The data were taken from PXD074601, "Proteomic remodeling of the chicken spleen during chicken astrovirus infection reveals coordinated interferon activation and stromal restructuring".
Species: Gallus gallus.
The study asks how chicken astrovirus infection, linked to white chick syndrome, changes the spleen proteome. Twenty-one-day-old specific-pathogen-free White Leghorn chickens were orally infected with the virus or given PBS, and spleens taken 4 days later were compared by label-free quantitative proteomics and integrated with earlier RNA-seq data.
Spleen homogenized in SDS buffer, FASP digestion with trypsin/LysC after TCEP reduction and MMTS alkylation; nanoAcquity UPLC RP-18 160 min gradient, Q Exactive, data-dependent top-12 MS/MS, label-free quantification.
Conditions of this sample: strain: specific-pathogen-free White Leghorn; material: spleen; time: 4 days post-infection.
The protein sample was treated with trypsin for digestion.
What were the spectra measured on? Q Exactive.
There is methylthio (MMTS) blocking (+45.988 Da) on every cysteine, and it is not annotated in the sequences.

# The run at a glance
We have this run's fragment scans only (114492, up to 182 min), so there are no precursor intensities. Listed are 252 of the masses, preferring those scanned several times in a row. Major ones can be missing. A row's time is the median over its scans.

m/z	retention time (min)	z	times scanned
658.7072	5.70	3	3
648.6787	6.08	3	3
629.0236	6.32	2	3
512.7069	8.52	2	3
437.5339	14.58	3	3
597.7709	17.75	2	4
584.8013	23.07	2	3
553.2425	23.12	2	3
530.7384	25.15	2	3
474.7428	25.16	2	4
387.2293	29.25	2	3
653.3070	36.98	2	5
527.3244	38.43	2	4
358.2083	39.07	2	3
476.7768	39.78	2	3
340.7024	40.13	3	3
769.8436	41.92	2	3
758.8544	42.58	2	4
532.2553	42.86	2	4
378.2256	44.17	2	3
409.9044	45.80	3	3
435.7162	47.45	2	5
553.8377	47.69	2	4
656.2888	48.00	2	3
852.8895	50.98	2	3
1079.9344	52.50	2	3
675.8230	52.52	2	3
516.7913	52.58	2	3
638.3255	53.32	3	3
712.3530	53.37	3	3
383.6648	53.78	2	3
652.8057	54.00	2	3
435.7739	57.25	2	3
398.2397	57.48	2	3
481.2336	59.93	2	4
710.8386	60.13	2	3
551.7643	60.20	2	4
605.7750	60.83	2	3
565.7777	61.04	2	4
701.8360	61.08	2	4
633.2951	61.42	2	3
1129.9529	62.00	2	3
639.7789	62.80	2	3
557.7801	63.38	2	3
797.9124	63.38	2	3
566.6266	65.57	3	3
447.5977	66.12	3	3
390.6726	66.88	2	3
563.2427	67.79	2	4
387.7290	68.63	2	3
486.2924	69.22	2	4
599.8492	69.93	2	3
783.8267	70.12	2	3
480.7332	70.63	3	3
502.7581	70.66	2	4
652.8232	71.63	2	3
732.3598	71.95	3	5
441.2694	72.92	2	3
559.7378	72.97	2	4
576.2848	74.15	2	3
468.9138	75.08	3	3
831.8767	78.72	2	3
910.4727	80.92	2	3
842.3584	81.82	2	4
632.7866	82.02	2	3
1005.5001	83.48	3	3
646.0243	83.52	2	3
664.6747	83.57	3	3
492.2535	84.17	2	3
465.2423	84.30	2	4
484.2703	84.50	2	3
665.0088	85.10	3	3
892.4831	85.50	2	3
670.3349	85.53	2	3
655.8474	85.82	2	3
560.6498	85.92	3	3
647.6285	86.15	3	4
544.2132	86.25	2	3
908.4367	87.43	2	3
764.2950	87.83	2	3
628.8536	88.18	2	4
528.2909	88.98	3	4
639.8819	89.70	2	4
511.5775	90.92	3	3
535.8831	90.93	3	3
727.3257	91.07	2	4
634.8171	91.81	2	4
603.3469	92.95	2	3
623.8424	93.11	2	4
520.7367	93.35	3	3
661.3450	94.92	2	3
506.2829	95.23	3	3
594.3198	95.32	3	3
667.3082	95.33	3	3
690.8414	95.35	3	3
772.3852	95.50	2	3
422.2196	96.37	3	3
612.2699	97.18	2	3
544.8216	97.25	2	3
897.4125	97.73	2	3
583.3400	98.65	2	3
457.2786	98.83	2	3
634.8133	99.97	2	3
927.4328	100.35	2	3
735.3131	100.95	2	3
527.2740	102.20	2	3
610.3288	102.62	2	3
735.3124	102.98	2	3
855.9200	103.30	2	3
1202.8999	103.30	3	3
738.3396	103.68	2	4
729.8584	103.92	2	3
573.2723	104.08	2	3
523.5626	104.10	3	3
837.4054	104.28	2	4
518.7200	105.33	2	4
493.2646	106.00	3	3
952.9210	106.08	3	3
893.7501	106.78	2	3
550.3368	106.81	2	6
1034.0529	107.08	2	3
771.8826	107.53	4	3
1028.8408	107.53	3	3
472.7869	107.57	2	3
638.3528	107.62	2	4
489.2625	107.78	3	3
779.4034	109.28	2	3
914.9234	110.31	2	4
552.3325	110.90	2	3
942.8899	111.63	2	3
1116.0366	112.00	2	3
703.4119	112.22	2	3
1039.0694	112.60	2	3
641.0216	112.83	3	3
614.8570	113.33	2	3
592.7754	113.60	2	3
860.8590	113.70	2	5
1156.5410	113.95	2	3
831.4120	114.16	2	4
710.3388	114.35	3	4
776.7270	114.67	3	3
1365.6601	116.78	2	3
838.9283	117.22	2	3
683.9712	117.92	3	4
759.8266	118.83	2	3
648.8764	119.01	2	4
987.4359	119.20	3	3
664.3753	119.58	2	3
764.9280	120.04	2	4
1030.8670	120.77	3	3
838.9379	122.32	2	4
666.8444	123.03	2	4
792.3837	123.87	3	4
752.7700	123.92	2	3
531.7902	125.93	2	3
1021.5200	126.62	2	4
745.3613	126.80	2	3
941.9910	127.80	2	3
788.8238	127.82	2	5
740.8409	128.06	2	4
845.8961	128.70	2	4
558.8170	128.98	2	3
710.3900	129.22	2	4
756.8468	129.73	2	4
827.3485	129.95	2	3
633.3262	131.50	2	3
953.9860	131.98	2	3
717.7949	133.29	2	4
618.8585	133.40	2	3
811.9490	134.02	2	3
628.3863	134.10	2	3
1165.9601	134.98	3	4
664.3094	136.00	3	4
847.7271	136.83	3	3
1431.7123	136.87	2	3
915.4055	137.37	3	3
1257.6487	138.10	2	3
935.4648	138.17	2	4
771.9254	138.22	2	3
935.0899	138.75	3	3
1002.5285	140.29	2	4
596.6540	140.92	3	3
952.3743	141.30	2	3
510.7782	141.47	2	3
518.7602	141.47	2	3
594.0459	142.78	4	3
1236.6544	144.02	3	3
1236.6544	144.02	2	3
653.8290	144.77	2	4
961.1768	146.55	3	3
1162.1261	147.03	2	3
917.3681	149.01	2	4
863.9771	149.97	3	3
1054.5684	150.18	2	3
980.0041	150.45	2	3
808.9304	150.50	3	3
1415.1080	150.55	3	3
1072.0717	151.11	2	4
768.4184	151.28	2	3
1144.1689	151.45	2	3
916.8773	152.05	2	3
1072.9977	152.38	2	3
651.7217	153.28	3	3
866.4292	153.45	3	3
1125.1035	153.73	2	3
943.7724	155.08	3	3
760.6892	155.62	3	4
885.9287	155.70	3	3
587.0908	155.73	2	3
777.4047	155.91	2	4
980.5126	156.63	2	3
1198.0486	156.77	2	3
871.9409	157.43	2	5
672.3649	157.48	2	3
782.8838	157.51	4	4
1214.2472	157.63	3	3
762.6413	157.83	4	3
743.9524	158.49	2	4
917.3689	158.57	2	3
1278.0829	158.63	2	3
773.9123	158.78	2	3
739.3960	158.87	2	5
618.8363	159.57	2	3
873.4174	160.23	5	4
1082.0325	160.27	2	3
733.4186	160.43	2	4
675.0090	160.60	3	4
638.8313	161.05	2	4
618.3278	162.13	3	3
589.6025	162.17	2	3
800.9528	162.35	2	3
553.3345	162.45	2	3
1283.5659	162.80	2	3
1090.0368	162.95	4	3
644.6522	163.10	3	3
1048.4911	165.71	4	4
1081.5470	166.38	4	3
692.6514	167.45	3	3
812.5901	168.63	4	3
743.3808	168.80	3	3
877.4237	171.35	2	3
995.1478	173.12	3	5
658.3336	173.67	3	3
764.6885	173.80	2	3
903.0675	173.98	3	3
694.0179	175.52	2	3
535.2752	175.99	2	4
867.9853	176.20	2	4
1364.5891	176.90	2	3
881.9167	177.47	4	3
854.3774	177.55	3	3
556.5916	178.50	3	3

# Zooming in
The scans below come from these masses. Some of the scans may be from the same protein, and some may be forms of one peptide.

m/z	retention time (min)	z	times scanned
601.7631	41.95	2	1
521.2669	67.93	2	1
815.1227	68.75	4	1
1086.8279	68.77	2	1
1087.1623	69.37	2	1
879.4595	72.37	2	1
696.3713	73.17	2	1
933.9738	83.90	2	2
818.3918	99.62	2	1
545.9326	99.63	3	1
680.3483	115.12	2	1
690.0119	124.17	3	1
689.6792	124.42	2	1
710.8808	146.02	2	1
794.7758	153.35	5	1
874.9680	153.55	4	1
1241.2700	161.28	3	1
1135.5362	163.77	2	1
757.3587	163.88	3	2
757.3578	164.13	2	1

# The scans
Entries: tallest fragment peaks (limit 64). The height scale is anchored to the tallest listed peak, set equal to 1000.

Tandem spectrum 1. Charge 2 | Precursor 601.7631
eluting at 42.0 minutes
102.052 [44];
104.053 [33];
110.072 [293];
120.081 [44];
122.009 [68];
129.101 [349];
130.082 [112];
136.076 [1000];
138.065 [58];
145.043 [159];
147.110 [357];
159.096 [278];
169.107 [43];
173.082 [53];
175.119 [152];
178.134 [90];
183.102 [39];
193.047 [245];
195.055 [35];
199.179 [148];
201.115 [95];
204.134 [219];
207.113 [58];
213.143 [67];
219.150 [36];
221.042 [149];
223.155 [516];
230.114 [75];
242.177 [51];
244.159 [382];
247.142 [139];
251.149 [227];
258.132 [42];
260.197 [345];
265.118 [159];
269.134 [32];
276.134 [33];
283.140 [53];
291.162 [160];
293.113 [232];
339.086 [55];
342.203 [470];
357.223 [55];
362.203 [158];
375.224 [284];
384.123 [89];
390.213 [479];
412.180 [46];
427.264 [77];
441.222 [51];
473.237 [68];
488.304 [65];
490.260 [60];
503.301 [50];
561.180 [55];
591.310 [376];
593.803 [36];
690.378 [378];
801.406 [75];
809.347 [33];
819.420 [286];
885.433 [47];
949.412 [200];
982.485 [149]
Peak assignments: y2 +GK = 204.134, y4 +AS = 362.203, y5 +Q = 490.260, y6 +T = 591.310, y7 +V = 690.378, y8 +E = 819.420, y9 +Y = 982.485, b2 +CA = 221.042, y1-H2O = 129.101, y5-NH3 = 473.237, y8-H2O = 801.406, a1 = 122.009, a2 = 193.047, immonium Y = 136.076
Peptide: CAYEVTQASGK
Est. probability: 99%
Other candidates: none in contention

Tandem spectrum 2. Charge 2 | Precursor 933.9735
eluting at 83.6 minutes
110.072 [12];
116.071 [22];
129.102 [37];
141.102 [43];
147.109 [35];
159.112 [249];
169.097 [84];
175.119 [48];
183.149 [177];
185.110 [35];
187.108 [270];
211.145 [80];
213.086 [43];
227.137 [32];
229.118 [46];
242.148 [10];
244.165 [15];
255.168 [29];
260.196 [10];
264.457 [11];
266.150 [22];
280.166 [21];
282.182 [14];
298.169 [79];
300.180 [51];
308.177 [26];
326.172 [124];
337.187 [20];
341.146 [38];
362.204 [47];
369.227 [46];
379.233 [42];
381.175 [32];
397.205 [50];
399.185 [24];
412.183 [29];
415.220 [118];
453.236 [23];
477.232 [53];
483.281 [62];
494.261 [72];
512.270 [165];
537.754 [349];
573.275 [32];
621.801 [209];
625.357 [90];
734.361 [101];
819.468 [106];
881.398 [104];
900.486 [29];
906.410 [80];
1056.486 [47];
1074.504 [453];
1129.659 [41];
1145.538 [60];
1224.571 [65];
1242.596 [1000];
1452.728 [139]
Peak assignments: y4 = 362.204, y5 +D = 477.232, y8 +ASV = 734.361, y10 +GD = 906.410, y12 +PA = 1074.504, y12++ = 537.754, y13 +A = 1145.538, y13++ = 573.275, y14 +P = 1242.596, y14++ = 621.801, y16 +PI = 1452.728, b2 +SV = 187.108, b4 +ID = 415.220, b5 +P = 512.270, b6 +I = 625.357, y1-H2O = 129.102, y12-H2O = 1056.486, y14-H2O = 1224.571, b2-H2O = 169.097, b3-H2O = 282.182, b4-H2O = 397.205, b5-H2O = 494.261, a2 = 159.112, int PI-CO = 183.149, int PI = 211.145, int DP = 213.086, int ID = 229.118, int PAP = 266.150, int IDP = 326.172, int PAPA = 337.187, int PAGD = 341.146, int PIPA = 379.233, int PAGDA = 412.183
Peptide: SVIDPIPAPAGDASVDGGTK
Est. probability: 99%
Other candidates: none in contention

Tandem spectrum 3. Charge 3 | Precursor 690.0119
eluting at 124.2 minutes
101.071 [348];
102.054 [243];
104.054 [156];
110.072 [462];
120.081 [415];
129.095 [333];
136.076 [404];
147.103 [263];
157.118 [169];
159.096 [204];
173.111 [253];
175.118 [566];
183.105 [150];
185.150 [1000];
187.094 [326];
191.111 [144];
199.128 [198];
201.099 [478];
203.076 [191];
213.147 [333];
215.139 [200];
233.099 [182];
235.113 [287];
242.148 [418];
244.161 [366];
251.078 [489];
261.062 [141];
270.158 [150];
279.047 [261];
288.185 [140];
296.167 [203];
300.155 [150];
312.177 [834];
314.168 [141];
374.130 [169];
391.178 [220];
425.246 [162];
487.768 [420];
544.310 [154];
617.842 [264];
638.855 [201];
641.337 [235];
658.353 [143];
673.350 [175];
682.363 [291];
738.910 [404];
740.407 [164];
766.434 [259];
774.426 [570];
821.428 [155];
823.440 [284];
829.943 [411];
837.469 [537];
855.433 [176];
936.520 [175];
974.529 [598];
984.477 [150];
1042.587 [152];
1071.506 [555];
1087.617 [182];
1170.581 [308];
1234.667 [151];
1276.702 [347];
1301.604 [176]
Peak assignments: y1 +R = 175.118, y2 +H = 312.177, y6 = 766.434, y7 +A = 837.469, y8 +H = 974.529, y8++ = 487.768, y9 +L = 1087.617, y9++ = 544.310, y10 +F = 1234.667, y10++ = 617.842, y11++ +E = 682.363, y12++ +L = 738.910, y13++ +A = 774.426, b2 +EC = 279.047, b11 = 1301.604, y14-NH3++ = 829.943, a1 = 102.054, immonium Q = 101.071, immonium H = 110.072, immonium F = 120.081
Peptide: ECLQALEFLHANQVIHR isolated at M+1
Est. probability: 95%
Other candidates: ECLQ[Deamidated]ALEFLHANQVIHR - 5%

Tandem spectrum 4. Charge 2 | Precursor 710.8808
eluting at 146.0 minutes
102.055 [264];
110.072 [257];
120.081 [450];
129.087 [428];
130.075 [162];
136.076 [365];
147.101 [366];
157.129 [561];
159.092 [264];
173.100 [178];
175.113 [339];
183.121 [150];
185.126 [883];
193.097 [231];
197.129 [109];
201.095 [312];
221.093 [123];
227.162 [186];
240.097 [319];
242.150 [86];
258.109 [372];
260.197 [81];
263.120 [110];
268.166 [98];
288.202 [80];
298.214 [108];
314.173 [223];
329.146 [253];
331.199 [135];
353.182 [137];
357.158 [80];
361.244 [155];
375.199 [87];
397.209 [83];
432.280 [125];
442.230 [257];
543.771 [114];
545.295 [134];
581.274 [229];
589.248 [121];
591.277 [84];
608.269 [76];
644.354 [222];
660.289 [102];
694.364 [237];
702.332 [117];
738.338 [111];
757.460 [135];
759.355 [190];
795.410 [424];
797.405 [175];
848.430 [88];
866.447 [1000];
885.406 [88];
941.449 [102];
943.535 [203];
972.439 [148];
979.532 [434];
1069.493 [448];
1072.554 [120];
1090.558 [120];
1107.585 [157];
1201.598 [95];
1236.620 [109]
Peak assignments: y2 +LK = 260.197, y3 +T = 361.244, y4 +A = 432.280, y5 +C = 581.274, y6 +L = 694.364, y7 +T = 795.410, y8 +A = 866.447, y9 +I = 979.532, y10 +Q = 1107.585, y11 +E = 1236.620, b2 +LA = 185.126, b3 +E = 314.173, b4 +Q = 442.230, y8-H2O = 848.430, y10-NH3 = 1090.558, y10-H2O++ = 545.295, b9-NH3 = 972.439, int AEQ = 329.146, immonium E = 102.055
Peptide: LAEQIATLCATLK
Est. probability: 99%
Other candidates: none in contention
Likely also present: KPVADCVISVPSFFTDAER, 3+, precursor 709.68. Ions: y3 = 375.199, y5 = 591.277, y6 = 738.338, b7 = 759.355, y7 = 885.406, y9 = 1069.493

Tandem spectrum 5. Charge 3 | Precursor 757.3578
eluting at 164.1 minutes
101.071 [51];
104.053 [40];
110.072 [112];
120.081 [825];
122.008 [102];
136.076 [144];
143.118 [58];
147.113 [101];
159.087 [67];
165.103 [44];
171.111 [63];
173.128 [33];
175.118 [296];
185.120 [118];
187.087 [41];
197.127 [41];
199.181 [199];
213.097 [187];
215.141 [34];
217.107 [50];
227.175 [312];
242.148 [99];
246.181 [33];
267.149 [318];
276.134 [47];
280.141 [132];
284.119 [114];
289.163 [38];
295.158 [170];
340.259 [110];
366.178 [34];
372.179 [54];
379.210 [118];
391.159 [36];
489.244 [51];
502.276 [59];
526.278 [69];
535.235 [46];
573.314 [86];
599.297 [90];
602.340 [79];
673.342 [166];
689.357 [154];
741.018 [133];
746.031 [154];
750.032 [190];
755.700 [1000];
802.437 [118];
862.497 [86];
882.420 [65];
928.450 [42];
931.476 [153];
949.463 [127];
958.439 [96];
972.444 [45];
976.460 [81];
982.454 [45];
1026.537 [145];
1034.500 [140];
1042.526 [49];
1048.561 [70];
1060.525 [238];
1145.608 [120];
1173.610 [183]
Peak assignments: y1 +K = 147.113, y2 +V = 246.181, y5 +NEL = 602.340, y7 +LF = 862.497, y9 +DA = 1048.561, y10 +P = 1145.608, y10++ = 573.314, b3 +AAH = 280.141, b4 +V = 379.210, b5 +F = 526.278, b6 +F = 673.342, b9 +TDS = 976.460, b9-H2O = 958.439, int FNE = 391.159, immonium H = 110.072, immonium F = 120.081
Peptide: AAHVFFTDSCPDALFNELVK
Est. probability: 99%
Other candidates: none in contention

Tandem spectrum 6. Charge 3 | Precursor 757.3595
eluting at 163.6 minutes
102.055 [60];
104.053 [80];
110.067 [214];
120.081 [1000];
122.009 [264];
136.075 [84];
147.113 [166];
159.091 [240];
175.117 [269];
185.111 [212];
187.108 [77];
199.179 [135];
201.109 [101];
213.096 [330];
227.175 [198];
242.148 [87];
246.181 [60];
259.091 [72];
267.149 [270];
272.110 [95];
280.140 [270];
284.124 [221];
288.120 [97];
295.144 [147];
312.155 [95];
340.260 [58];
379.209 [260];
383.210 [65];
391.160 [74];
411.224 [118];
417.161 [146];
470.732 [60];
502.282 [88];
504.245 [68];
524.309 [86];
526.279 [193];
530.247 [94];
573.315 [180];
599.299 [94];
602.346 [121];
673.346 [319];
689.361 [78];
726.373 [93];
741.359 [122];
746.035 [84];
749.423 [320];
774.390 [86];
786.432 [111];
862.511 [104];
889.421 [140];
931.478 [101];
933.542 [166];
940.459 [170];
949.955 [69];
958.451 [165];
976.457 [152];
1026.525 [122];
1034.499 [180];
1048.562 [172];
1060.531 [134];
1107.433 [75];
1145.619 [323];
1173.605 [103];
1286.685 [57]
Same precursor as scan 5. The peaks in common include that scan's b9, y1, y2, y5, y7, y9, y10 and y10++.
Peak assignments: y1 +K = 147.113, y2 +V = 246.181, y5 +NEL = 602.346, y6 +F = 749.423, y7 +L = 862.511, y8 +A = 933.542, y9 +D = 1048.562, y10 +P = 1145.619, y10++ = 573.315, b3 +AAH = 280.140, b4 +V = 379.209, b5 +F = 526.279, b6 +F = 673.346, b7 +T = 774.390, b8 +D = 889.421, b9 +S = 976.457, b9-H2O = 958.451, b10-H2O = 1107.433, int FF-CO = 267.149, int PDA = 284.124, int FF = 295.144, int FNE = 391.160, int LFNE = 504.245, immonium E = 102.055, immonium F = 120.081
Peptide: AAHVFFTDSCPDALFNELVK
Est. probability: 99%
Other candidates: none in contention

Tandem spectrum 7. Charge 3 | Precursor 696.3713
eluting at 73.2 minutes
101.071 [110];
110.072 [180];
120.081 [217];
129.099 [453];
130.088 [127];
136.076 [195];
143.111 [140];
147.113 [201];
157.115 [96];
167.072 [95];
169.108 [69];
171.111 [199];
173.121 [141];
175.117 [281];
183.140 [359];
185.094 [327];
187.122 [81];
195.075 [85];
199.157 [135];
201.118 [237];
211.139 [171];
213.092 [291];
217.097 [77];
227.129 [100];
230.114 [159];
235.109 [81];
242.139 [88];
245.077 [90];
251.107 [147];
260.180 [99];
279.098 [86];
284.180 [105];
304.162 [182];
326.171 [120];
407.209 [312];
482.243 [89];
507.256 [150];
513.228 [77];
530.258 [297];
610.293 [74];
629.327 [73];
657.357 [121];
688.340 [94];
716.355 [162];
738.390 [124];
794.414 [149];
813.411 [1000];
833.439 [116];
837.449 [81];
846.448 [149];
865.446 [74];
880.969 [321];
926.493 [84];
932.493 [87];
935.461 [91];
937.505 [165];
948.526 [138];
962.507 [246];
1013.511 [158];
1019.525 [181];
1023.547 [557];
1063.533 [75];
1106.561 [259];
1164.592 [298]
Peak assignments: y1 +R = 175.117, y2 +E = 304.162, y4 +PE = 530.258, y5 +V = 629.327, y6 +S = 716.355, y7 +P = 813.411, y7++ = 407.209, y8 +L = 926.493, y9 +P = 1023.547, y15++ = 837.449, y16++ +S = 880.969, y17++ +L = 937.505, b3 +DPL = 326.171, b9 = 935.461, y4-NH3 = 513.228, b2-H2O = 195.075, a2 = 185.094, immonium H = 110.072
Peptide: DPLSANHSLKPLPSVPEER isolated at M+1
Est. probability: 99%
Other candidates: none in contention

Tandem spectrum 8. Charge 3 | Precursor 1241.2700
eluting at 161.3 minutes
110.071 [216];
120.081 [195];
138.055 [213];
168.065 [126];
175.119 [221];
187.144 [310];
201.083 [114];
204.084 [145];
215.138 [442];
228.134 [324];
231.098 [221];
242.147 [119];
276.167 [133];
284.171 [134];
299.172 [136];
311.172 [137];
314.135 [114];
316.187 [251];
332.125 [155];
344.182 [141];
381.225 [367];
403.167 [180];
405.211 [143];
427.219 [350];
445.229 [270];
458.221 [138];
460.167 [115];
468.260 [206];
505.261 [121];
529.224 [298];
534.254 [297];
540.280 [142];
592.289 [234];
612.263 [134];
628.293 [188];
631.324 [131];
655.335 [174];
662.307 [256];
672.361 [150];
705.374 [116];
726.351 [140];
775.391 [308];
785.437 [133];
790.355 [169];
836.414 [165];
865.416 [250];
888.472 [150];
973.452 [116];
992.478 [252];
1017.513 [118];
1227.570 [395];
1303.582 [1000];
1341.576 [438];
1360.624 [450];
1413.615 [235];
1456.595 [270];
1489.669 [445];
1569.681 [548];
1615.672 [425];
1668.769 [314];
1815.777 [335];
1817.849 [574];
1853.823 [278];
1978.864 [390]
Peak assignments: y2 +HK = 284.171, y3 +P = 381.225, y4 +S = 468.260, y5 +Y = 631.324, y7 +SF = 865.416, y10 +SFQ = 1227.570, y12 +AD = 1413.615, y14 +DS = 1615.672, y17 +YSL = 1978.864, y23++ = 1303.582, b2 +TL = 215.138, b3 +T = 316.187, b4 +E = 445.229, b6 +IN = 672.361, b7 +I = 785.437, b4-H2O = 427.219, b6-NH3 = 655.335, a2 = 187.144, int NIA = 299.172, int PSE = 314.135, int LTE = 344.182, int TEIN = 458.221, int PSESQ = 529.224, int PSESQV = 628.293, immonium H = 110.071, immonium F = 120.081
Peptide: TLTEINIAFLPSESQVYSLDSADSFQSFYSPHK
Est. probability: 90%
Other candidates: none in contention
Likely also present: DFSALESQLQDTQELLQEETR, 2+, precursor 1240.59. Ions: y1 = 175.119, y2 = 276.167, y3 = 405.211, b5 = 534.254, y5 = 662.307, y6 = 775.391, y7 = 888.472, y8 = 1017.513

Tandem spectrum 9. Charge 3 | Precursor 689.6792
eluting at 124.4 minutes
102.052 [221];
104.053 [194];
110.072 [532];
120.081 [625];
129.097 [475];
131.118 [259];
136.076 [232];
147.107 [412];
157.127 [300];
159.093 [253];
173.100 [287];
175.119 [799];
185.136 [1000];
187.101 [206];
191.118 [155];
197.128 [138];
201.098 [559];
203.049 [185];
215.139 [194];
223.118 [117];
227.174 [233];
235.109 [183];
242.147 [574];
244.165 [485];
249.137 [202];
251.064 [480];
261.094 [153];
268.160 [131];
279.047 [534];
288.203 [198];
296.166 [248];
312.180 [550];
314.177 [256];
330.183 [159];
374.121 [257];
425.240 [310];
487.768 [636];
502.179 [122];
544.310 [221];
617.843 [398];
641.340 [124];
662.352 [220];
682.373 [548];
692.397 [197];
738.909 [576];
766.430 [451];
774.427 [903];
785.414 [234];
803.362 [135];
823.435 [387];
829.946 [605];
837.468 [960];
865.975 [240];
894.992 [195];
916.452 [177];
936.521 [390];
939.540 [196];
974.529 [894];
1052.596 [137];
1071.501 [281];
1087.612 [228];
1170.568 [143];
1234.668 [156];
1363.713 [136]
Peak assignments: y1 +R = 175.119, y2 +H = 312.180, y6 = 766.430, y7 +A = 837.468, y8 +H = 974.529, y8++ = 487.768, y9 +L = 1087.612, y9++ = 544.310, y10++ +F = 617.843, y11 +E = 1363.713, y12++ +L = 738.909, y13++ +A = 774.427, y15++ +LQ = 894.992, b2 +EC = 279.047, y14-NH3++ = 829.946, b3-H2O = 374.121, b4-H2O = 502.179, immonium H = 110.072, immonium F = 120.081
Peptide: ECLQALEFLHANQVIHR
Est. probability: 99%
Other candidates: none in contention

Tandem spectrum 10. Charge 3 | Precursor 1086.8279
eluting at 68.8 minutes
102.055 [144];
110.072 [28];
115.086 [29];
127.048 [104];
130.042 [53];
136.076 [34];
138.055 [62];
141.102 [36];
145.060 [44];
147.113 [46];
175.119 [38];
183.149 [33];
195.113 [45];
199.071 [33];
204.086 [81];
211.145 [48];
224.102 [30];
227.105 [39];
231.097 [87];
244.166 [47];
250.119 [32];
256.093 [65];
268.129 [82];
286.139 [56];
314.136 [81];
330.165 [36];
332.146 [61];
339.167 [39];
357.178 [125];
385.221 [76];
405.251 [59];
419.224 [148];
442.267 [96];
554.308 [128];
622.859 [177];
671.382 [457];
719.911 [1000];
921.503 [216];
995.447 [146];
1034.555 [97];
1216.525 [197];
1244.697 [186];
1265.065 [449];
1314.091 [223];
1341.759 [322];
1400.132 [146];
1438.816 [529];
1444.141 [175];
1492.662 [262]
Peak assignments: y1 +K = 147.113, y3 +HT = 385.221, y8 = 921.503, y9 +I = 1034.555, y11 +PI = 1244.697, y11++ = 622.859, y12 +P = 1341.759, y12++ = 671.382, y13 +P = 1438.816, y13++ = 719.911, y23++ = 1265.065, y27++ = 1444.141, y28++ +P = 1492.662, b2 +GS = 145.060, b2-H2O = 127.048, b3-H2O = 256.093, int PI-CO = 183.149, int PP = 195.113, int PI = 211.145, int PST-H2O = 268.129, int PST = 286.139, int SEP = 314.136, int PSTA = 357.178, int PPPI = 405.251, immonium E = 102.055, immonium H = 110.072
Peptide: GSEPSTAVADDDDDDEEAPPPIIAPRPDHTK isolated at M+1
Est. probability: 90%
Other candidates: none in contention

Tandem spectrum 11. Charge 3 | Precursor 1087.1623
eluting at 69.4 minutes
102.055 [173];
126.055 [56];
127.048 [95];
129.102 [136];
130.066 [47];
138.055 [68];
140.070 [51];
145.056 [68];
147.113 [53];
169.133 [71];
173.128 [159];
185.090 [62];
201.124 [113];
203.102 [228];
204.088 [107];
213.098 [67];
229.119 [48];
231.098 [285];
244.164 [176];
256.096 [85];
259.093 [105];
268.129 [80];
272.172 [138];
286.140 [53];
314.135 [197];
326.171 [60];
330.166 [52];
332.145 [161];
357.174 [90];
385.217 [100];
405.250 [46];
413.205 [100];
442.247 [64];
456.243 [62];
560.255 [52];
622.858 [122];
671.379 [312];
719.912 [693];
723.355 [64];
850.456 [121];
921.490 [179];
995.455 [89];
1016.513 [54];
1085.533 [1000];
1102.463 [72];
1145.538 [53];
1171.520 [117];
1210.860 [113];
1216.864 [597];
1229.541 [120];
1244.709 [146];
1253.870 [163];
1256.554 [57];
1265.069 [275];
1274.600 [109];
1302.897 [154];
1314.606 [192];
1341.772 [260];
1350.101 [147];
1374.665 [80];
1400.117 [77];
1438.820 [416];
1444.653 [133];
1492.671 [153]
Peak assignments: y1 +K = 147.113, y3 +HT = 385.217, y7 = 850.456, y8 +A = 921.490, y11 +PII = 1244.709, y11++ = 622.858, y12 +P = 1341.772, y12++ = 671.379, y13 +P = 1438.820, y13++ = 719.912, y22++ = 1229.541, y23++ +A = 1265.069, y24++ +V = 1314.606, y25++ +A = 1350.101, y28++ +PST = 1492.671, y1-H2O = 129.102, y23-NH3++ = 1256.554, b2-H2O = 127.048, b3-H2O = 256.096, int PST-H2O = 268.129, int PST = 286.140, int SEP = 314.135, int PSTA = 357.174, int PPPI = 405.250, int PSTAV = 456.243, immonium E = 102.055
Peptide: GSEPSTAVADDDDDDEEAPPPIIAPRPDHTK isolated at M+2
Est. probability: 90%
Other candidates: none in contention

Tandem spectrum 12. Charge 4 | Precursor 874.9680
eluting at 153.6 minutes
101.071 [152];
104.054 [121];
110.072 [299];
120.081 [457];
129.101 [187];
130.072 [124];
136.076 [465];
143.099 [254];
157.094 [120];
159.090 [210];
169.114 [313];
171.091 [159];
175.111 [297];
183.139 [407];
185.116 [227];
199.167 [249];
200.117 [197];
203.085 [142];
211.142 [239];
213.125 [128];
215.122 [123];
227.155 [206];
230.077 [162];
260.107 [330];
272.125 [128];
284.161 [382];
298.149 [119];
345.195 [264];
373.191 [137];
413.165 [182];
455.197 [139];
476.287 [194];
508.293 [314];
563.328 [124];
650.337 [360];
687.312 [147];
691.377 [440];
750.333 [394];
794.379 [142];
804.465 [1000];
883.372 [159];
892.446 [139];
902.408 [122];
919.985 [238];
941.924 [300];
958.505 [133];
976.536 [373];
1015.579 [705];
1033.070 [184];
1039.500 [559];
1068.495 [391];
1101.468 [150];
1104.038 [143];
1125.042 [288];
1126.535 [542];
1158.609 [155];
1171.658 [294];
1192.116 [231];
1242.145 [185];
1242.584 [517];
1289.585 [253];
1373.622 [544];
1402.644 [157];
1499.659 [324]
Peak assignments: y4 = 476.287, y9 = 1015.579, y9++ = 508.293, y11 +GV = 1171.658, y17++ = 919.985, y18++ +I = 976.536, y19++ +I = 1033.070, b5 = 563.328, b6 +Q = 691.377, b7 +I = 804.465, b22++ = 1192.116, int PAED = 413.165, immonium Q = 101.071, immonium M = 104.054, immonium H = 110.072
Peptide: LIQHAQIPAEDSEIITNMAHLGVPIITDSTLR
Est. probability: 90%
Other candidates: none in contention

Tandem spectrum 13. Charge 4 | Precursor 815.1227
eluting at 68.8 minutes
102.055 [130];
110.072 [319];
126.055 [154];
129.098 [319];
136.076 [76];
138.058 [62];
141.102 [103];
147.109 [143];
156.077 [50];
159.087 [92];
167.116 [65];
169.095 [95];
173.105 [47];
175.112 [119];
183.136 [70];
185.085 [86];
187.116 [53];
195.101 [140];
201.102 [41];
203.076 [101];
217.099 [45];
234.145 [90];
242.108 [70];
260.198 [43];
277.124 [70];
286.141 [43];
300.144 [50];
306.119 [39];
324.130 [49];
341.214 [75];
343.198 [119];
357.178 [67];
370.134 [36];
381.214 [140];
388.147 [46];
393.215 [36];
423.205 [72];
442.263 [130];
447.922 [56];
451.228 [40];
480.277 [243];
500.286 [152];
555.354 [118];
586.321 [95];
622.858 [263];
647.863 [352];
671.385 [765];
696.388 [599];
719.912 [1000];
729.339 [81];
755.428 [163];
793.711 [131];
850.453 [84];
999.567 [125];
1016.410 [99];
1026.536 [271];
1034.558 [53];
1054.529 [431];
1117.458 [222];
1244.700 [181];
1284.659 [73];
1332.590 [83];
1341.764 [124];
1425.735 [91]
Peak assignments: y7 = 850.453, y11 = 1244.700, y11++ = 622.858, y12 +P = 1341.764, y12++ = 671.385, y12+++ = 447.922, y13++ +P = 719.912, y13+++ = 480.277, y14++ +A = 755.428, b8 = 729.339, int PST = 286.141, int TAVA = 343.198, int PSTA = 357.178, immonium E = 102.055, immonium H = 110.072
Peptide: GSEPSTAVADDDDDDEEAPPPIIAPRPDHTK
Est. probability: 60%
Other candidates: none in contention

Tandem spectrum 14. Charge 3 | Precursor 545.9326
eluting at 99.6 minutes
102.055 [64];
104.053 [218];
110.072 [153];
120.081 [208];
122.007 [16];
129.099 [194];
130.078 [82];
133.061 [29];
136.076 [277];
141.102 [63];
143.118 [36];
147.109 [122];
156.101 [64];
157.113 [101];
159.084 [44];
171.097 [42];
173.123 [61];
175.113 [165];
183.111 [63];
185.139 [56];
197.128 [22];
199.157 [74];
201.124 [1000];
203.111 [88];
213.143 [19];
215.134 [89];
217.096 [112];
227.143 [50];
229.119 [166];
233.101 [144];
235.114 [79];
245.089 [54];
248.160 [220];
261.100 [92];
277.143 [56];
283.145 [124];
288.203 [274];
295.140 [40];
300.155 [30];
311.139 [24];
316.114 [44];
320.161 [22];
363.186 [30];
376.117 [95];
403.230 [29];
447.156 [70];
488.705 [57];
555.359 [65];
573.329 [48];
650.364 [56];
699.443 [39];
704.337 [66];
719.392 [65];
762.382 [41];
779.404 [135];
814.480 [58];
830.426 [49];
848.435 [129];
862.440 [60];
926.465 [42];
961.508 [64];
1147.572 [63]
Peak assignments: y2 +TK = 248.160, y3 +D = 363.186, y6 +DKL = 719.392, y7 +E = 848.435, y10 +DAI = 1147.572, y12++ +ME = 704.337, b2 +DI = 229.119, y7-H2O = 830.426, a2 = 201.124, int DAI = 300.155, int EDA = 316.114, int MED = 376.117, int MEDA = 447.156, immonium E = 102.055, immonium M = 104.053
Peptide: DIMEDAIEDKLDTK
Est. probability: 99%
Other candidates: none in contention

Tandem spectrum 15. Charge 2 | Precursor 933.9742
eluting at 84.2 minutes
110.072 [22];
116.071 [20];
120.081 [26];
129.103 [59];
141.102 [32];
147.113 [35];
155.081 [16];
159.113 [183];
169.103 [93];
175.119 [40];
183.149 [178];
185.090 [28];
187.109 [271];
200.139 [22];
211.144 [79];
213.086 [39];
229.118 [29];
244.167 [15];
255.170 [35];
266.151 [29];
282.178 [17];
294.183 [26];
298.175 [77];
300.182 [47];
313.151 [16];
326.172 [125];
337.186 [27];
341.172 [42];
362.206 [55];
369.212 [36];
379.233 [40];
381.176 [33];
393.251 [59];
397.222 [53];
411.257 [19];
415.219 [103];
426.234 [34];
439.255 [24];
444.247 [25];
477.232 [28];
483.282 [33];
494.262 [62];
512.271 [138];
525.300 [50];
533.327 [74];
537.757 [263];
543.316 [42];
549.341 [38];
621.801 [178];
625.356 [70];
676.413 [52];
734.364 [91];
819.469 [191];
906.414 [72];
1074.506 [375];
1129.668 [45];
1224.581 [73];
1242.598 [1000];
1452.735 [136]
The same precursor as scan 2. The peaks in common include scan 2's y5, y8, y10, y12, y12++, y14, y14++ and y16.
Peak assignments: y1 +K = 147.113, y4 +GGT = 362.206, y5 +D = 477.232, y8 +ASV = 734.364, y10 +GD = 906.414, y12 +PA = 1074.506, y12++ = 537.757, y14 +PA = 1242.598, y14++ = 621.801, y16 +PI = 1452.735, b2 +SV = 187.109, b4 +ID = 415.219, b5 +P = 512.271, b6 +I = 625.356, y1-H2O = 129.103, y14-H2O = 1224.581, b3-H2O = 282.178, b5-H2O = 494.262, a2 = 159.113, int PI-CO = 183.149, int PI = 211.144, int DP = 213.086, int ID = 229.118, int PAP = 266.151, int IDP = 326.172, int PAPA = 337.186, int PIPA = 379.233, int IDPI = 439.255
Peptide: SVIDPIPAPAGDASVDGGTK
Est. probability: 99%
Other candidates: none in contention

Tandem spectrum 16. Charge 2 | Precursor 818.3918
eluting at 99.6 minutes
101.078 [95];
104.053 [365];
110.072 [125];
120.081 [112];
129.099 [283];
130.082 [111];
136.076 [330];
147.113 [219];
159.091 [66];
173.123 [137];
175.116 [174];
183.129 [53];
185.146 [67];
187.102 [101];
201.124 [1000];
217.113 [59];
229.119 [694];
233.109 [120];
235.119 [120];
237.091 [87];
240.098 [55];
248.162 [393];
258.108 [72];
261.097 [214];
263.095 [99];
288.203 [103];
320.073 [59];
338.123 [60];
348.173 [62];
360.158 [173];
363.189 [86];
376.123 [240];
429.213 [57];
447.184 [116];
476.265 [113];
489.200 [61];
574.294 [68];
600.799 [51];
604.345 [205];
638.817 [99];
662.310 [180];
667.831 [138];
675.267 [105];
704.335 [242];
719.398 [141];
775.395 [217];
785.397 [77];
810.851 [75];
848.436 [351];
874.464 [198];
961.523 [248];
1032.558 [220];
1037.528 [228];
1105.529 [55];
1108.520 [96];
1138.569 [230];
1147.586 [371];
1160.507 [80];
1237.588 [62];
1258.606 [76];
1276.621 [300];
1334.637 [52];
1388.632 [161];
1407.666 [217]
The same neutral mass as scan 14, at another charge and at about the same time. The peaks in common include that scan's b2, y2, y3, y6, y7, y10 and y12++.
Peak assignments: y1 +K = 147.113, y2 +T = 248.162, y3 +D = 363.189, y4 +L = 476.265, y6 +DK = 719.398, y7 +E = 848.436, y8 +I = 961.523, y9 +A = 1032.558, y10 +D = 1147.586, y10++ = 574.294, y11 +E = 1276.621, y11++ = 638.817, y12 +M = 1407.666, y12++ = 704.335, b2 +DI = 229.119, b3 +M = 360.158, b4 +E = 489.200, b6 +DA = 675.267, b10 = 1160.507, b12 +LD = 1388.632, y11-H2O = 1258.606, a2 = 201.124, immonium M = 104.053
Peptide: DIMEDAIEDKLDTK
Est. probability: 99%
Other candidates: none in contention

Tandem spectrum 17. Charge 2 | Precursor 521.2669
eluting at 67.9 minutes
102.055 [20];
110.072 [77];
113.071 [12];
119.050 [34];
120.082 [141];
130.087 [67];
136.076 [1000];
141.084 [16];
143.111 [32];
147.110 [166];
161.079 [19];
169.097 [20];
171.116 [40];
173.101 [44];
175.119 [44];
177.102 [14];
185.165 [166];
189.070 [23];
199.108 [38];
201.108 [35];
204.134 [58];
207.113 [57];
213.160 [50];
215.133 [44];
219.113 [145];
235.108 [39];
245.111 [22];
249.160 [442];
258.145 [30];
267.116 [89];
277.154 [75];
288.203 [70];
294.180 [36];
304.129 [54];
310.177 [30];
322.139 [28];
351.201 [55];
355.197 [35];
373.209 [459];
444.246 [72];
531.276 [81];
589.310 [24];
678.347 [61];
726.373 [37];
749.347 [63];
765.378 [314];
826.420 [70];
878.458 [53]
Peak assignments: y3 +PEK = 373.209, y4 +A = 444.246, y5 +S = 531.276, y6 +F = 678.347, y7 +S = 765.378, y8 +L = 878.458, b2 +YL = 277.154, y1-NH3 = 130.087, y2-H2O = 258.145, y3-H2O = 355.197, a2 = 249.160, int AP = 169.097, int SF-CO = 207.113, int SF = 235.108, int SFS-H2O = 304.129, int SFS = 322.139, immonium E = 102.055, immonium F = 120.082, immonium Y = 136.076
Peptide: YLSFSAPEK
Est. probability: 99%
Other candidates: none in contention

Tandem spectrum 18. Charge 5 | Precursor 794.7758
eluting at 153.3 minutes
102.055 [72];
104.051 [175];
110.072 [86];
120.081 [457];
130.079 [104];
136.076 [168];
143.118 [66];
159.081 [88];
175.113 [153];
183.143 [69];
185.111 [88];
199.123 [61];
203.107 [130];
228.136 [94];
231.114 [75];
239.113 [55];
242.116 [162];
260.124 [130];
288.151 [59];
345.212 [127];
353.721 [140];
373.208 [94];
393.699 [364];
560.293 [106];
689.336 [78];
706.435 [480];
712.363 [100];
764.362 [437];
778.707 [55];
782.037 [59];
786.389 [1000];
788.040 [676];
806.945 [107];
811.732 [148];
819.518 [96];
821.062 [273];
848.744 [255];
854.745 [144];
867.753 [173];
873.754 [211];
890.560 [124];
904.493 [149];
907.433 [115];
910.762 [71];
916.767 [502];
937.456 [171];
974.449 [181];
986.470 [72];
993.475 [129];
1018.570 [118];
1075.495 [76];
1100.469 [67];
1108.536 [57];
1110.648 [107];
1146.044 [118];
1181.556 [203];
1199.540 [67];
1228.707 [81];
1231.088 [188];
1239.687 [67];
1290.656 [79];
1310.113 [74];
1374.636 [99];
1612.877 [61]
Peak assignments: y4 = 560.293, y5 +E = 689.336, y6 +P = 786.389, y6++ = 393.699, y8 +GM = 974.449, y9 +T = 1075.495, b6 = 712.363, b20++ = 1146.044, b20+++ = 764.362, b21++ +A = 1181.556, b21+++ = 788.040, b22++ +V = 1231.088, b22+++ = 821.062, b23+++ +T = 854.745, b24+++ +G = 873.754, b25++ +E = 1374.636, b25+++ = 916.767, a1 = 102.055, int HT = 239.113, immonium M = 104.051, immonium H = 110.072, immonium F = 120.081
Peptide: ERPEISPPSDFEHTIHVGFDAVTGEFTGMPEQWAR
Est. probability: 90%
Other candidates: none in contention

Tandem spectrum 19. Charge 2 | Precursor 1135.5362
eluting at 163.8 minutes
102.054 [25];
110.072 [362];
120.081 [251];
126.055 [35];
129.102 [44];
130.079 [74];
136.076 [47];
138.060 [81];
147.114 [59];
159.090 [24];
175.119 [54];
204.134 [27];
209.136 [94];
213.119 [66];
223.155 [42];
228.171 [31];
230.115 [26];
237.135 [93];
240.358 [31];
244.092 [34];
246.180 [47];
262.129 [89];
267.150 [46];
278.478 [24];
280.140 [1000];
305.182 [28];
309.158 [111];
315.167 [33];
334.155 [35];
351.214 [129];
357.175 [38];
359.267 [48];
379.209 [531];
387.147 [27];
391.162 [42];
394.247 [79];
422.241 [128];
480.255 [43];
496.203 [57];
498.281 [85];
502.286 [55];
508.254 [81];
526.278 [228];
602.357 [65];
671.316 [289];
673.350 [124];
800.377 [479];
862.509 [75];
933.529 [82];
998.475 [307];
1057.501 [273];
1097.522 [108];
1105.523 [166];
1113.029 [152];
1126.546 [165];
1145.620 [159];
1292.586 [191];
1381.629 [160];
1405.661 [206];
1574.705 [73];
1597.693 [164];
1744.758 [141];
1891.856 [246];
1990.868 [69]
The same neutral mass as scan 6, at another charge and at about the same time. Recurring here: scan 6's b5, b6, y1, y2, y5, y7, y8 and y10.
Peak assignments: y1 +K = 147.114, y2 +V = 246.180, y3 +L = 359.267, y5 +NE = 602.357, y7 +LF = 862.509, y8 +A = 933.529, y10 +PD = 1145.620, y12 +SC = 1381.629, y14 +TD = 1597.693, y15 +F = 1744.758, y16 +F = 1891.856, b3 +AAH = 280.140, b4 +V = 379.209, b5 +F = 526.278, b6 +F = 673.350, y1-H2O = 129.102, y2-H2O = 228.171, b3-H2O = 262.129, a4 = 351.214, a5 = 498.281, precursor-H2O++ = 1126.546, int HV = 237.135, int NE = 244.092, int NEL = 357.175, int FNE = 391.162, immonium E = 102.054, immonium H = 110.072, immonium F = 120.081
Peptide: AAHVFFTDSCPDALFNELVK
Est. probability: 99%
Other candidates: none in contention

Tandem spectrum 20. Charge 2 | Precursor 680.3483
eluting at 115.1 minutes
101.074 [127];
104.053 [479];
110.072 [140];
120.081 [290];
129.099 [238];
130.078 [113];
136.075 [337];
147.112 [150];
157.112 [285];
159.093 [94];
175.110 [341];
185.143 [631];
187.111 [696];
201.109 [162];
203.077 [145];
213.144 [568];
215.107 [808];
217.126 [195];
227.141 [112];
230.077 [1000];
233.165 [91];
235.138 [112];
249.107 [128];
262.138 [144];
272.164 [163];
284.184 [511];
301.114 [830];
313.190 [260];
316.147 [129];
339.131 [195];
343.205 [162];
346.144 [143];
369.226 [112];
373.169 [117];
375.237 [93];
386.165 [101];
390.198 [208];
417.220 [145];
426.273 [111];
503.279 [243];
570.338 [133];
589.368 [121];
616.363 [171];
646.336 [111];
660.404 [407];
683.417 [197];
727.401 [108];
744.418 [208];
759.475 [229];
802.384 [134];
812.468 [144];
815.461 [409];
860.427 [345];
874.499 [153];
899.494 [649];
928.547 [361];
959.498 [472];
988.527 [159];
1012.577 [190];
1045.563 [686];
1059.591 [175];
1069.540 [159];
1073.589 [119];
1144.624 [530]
Peak assignments: y1 +K = 147.112, y2 +D = 262.138, y3 +Q = 390.198, y4 +I = 503.279, y5 +L = 616.363, y6 +Q = 744.418, y7 +A = 815.461, y8 +L = 928.547, y9 +M = 1059.591, b2 +DN = 230.077, b3 +A = 301.114, y3-NH3 = 373.169, y6-NH3 = 727.401, int LAQL = 426.273, immonium M = 104.053
Peptide: DNAMLAQLIQDK
Est. probability: 99%
Other candidates: none in contention

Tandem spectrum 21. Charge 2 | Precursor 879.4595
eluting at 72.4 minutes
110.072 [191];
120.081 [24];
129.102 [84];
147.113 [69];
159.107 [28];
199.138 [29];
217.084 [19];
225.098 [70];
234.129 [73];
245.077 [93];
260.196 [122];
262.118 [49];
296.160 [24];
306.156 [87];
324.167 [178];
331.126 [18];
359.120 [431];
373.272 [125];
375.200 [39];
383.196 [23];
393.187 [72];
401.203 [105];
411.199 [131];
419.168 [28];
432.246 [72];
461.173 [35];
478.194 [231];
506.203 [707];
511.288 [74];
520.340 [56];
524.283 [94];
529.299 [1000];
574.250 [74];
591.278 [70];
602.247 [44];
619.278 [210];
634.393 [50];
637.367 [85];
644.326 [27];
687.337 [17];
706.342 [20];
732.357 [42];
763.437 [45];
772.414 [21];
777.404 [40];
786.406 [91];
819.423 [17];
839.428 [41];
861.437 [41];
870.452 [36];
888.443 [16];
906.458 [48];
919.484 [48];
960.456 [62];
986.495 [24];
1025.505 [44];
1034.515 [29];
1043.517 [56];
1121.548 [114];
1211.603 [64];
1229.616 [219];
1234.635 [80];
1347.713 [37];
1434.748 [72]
Peak assignments: y1 +K = 147.113, y4 +PTS = 432.246, y5 +P = 529.299, y6 +D = 644.326, y7 +K = 772.414, y8 +F = 919.484, y9 +D = 1034.515, y10 +S = 1121.548, y11 +I = 1234.635, y12 +L = 1347.713, y13 +S = 1434.748, y14++ +H = 786.406, b3 +SVH = 324.167, b4 +S = 411.199, b5 +L = 524.283, b6 +I = 637.367, b8 +SD = 839.428, b9 +F = 986.495, b11 +KD = 1229.616, y1-H2O = 129.102, y5-H2O = 511.288, y14-H2O++ = 777.404, b3-H2O = 306.156, b4-H2O = 393.187, b11-H2O = 1211.603, precursor-H2O++ = 870.452, int HS = 225.098, int PPT = 296.160, immonium H = 110.072, immonium F = 120.081
Peptide: SVHSLISDFKDPPTSK
Est. probability: 99%
Other candidates: none in contention

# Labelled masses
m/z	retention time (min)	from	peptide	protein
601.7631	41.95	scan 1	CAYEVTQASGK	a variant or close relative of STXBP1
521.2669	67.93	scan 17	YLSFSAPEK	PAK2
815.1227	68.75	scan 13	GSEPSTAVADDDDDDEEAPPPIIAPRPDHTK (uncertain)	PAK2, if the peptide is right
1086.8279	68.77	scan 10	GSEPSTAVADDDDDDEEAPPPIIAPRPDHTK isolated at M+1	PAK2
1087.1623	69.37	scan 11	GSEPSTAVADDDDDDEEAPPPIIAPRPDHTK isolated at M+2	PAK2
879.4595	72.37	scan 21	SVHSLISDFKDPPTSK	STXBP1
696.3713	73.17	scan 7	DPLSANHSLKPLPSVPEER isolated at M+1	PAK2
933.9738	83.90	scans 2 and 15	SVIDPIPAPAGDASVDGGTK	PAK2
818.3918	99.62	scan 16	DIMEDAIEDKLDTK	a variant or close relative of STXBP1
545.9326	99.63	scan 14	DIMEDAIEDKLDTK	a variant or close relative of STXBP1
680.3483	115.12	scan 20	DNAMLAQLIQDK	STXBP1
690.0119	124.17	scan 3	ECLQALEFLHANQVIHR isolated at M+1	PAK2
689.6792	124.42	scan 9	ECLQALEFLHANQVIHR	PAK2
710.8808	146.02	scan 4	LAEQIATLCATLK	STXBP1
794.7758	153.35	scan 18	ERPEISPPSDFEHTIHVGFDAVTGEFTGMPEQWAR	PAK2
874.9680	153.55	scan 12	LIQHAQIPAEDSEIITNMAHLGVPIITDSTLR	STXBP1
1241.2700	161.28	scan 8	TLTEINIAFLPSESQVYSLDSADSFQSFYSPHK	STXBP1
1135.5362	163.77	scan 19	AAHVFFTDSCPDALFNELVK	STXBP1
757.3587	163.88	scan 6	AAHVFFTDSCPDALFNELVK	STXBP1
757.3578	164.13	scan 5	AAHVFFTDSCPDALFNELVK	STXBP1

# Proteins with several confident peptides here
- Scans 1, 4, 5, 6, 8, 12, 14, 16, 19, 20 and 21: 8 peptides of Syntaxin-binding protein 1 (STXBP1, Q6R748) or of its close relatives.
- Scans 2, 3, 7, 9, 10, 11, 15, 17 and 18: 6 peptides of non-specific serine/threonine protein kinase (PAK2, E1BS97). These scans cover residues 25-43, 66-100, 136-144, 158-188, 194-213 and 348-364 of its 521 residues. Scan 13 may belong here too.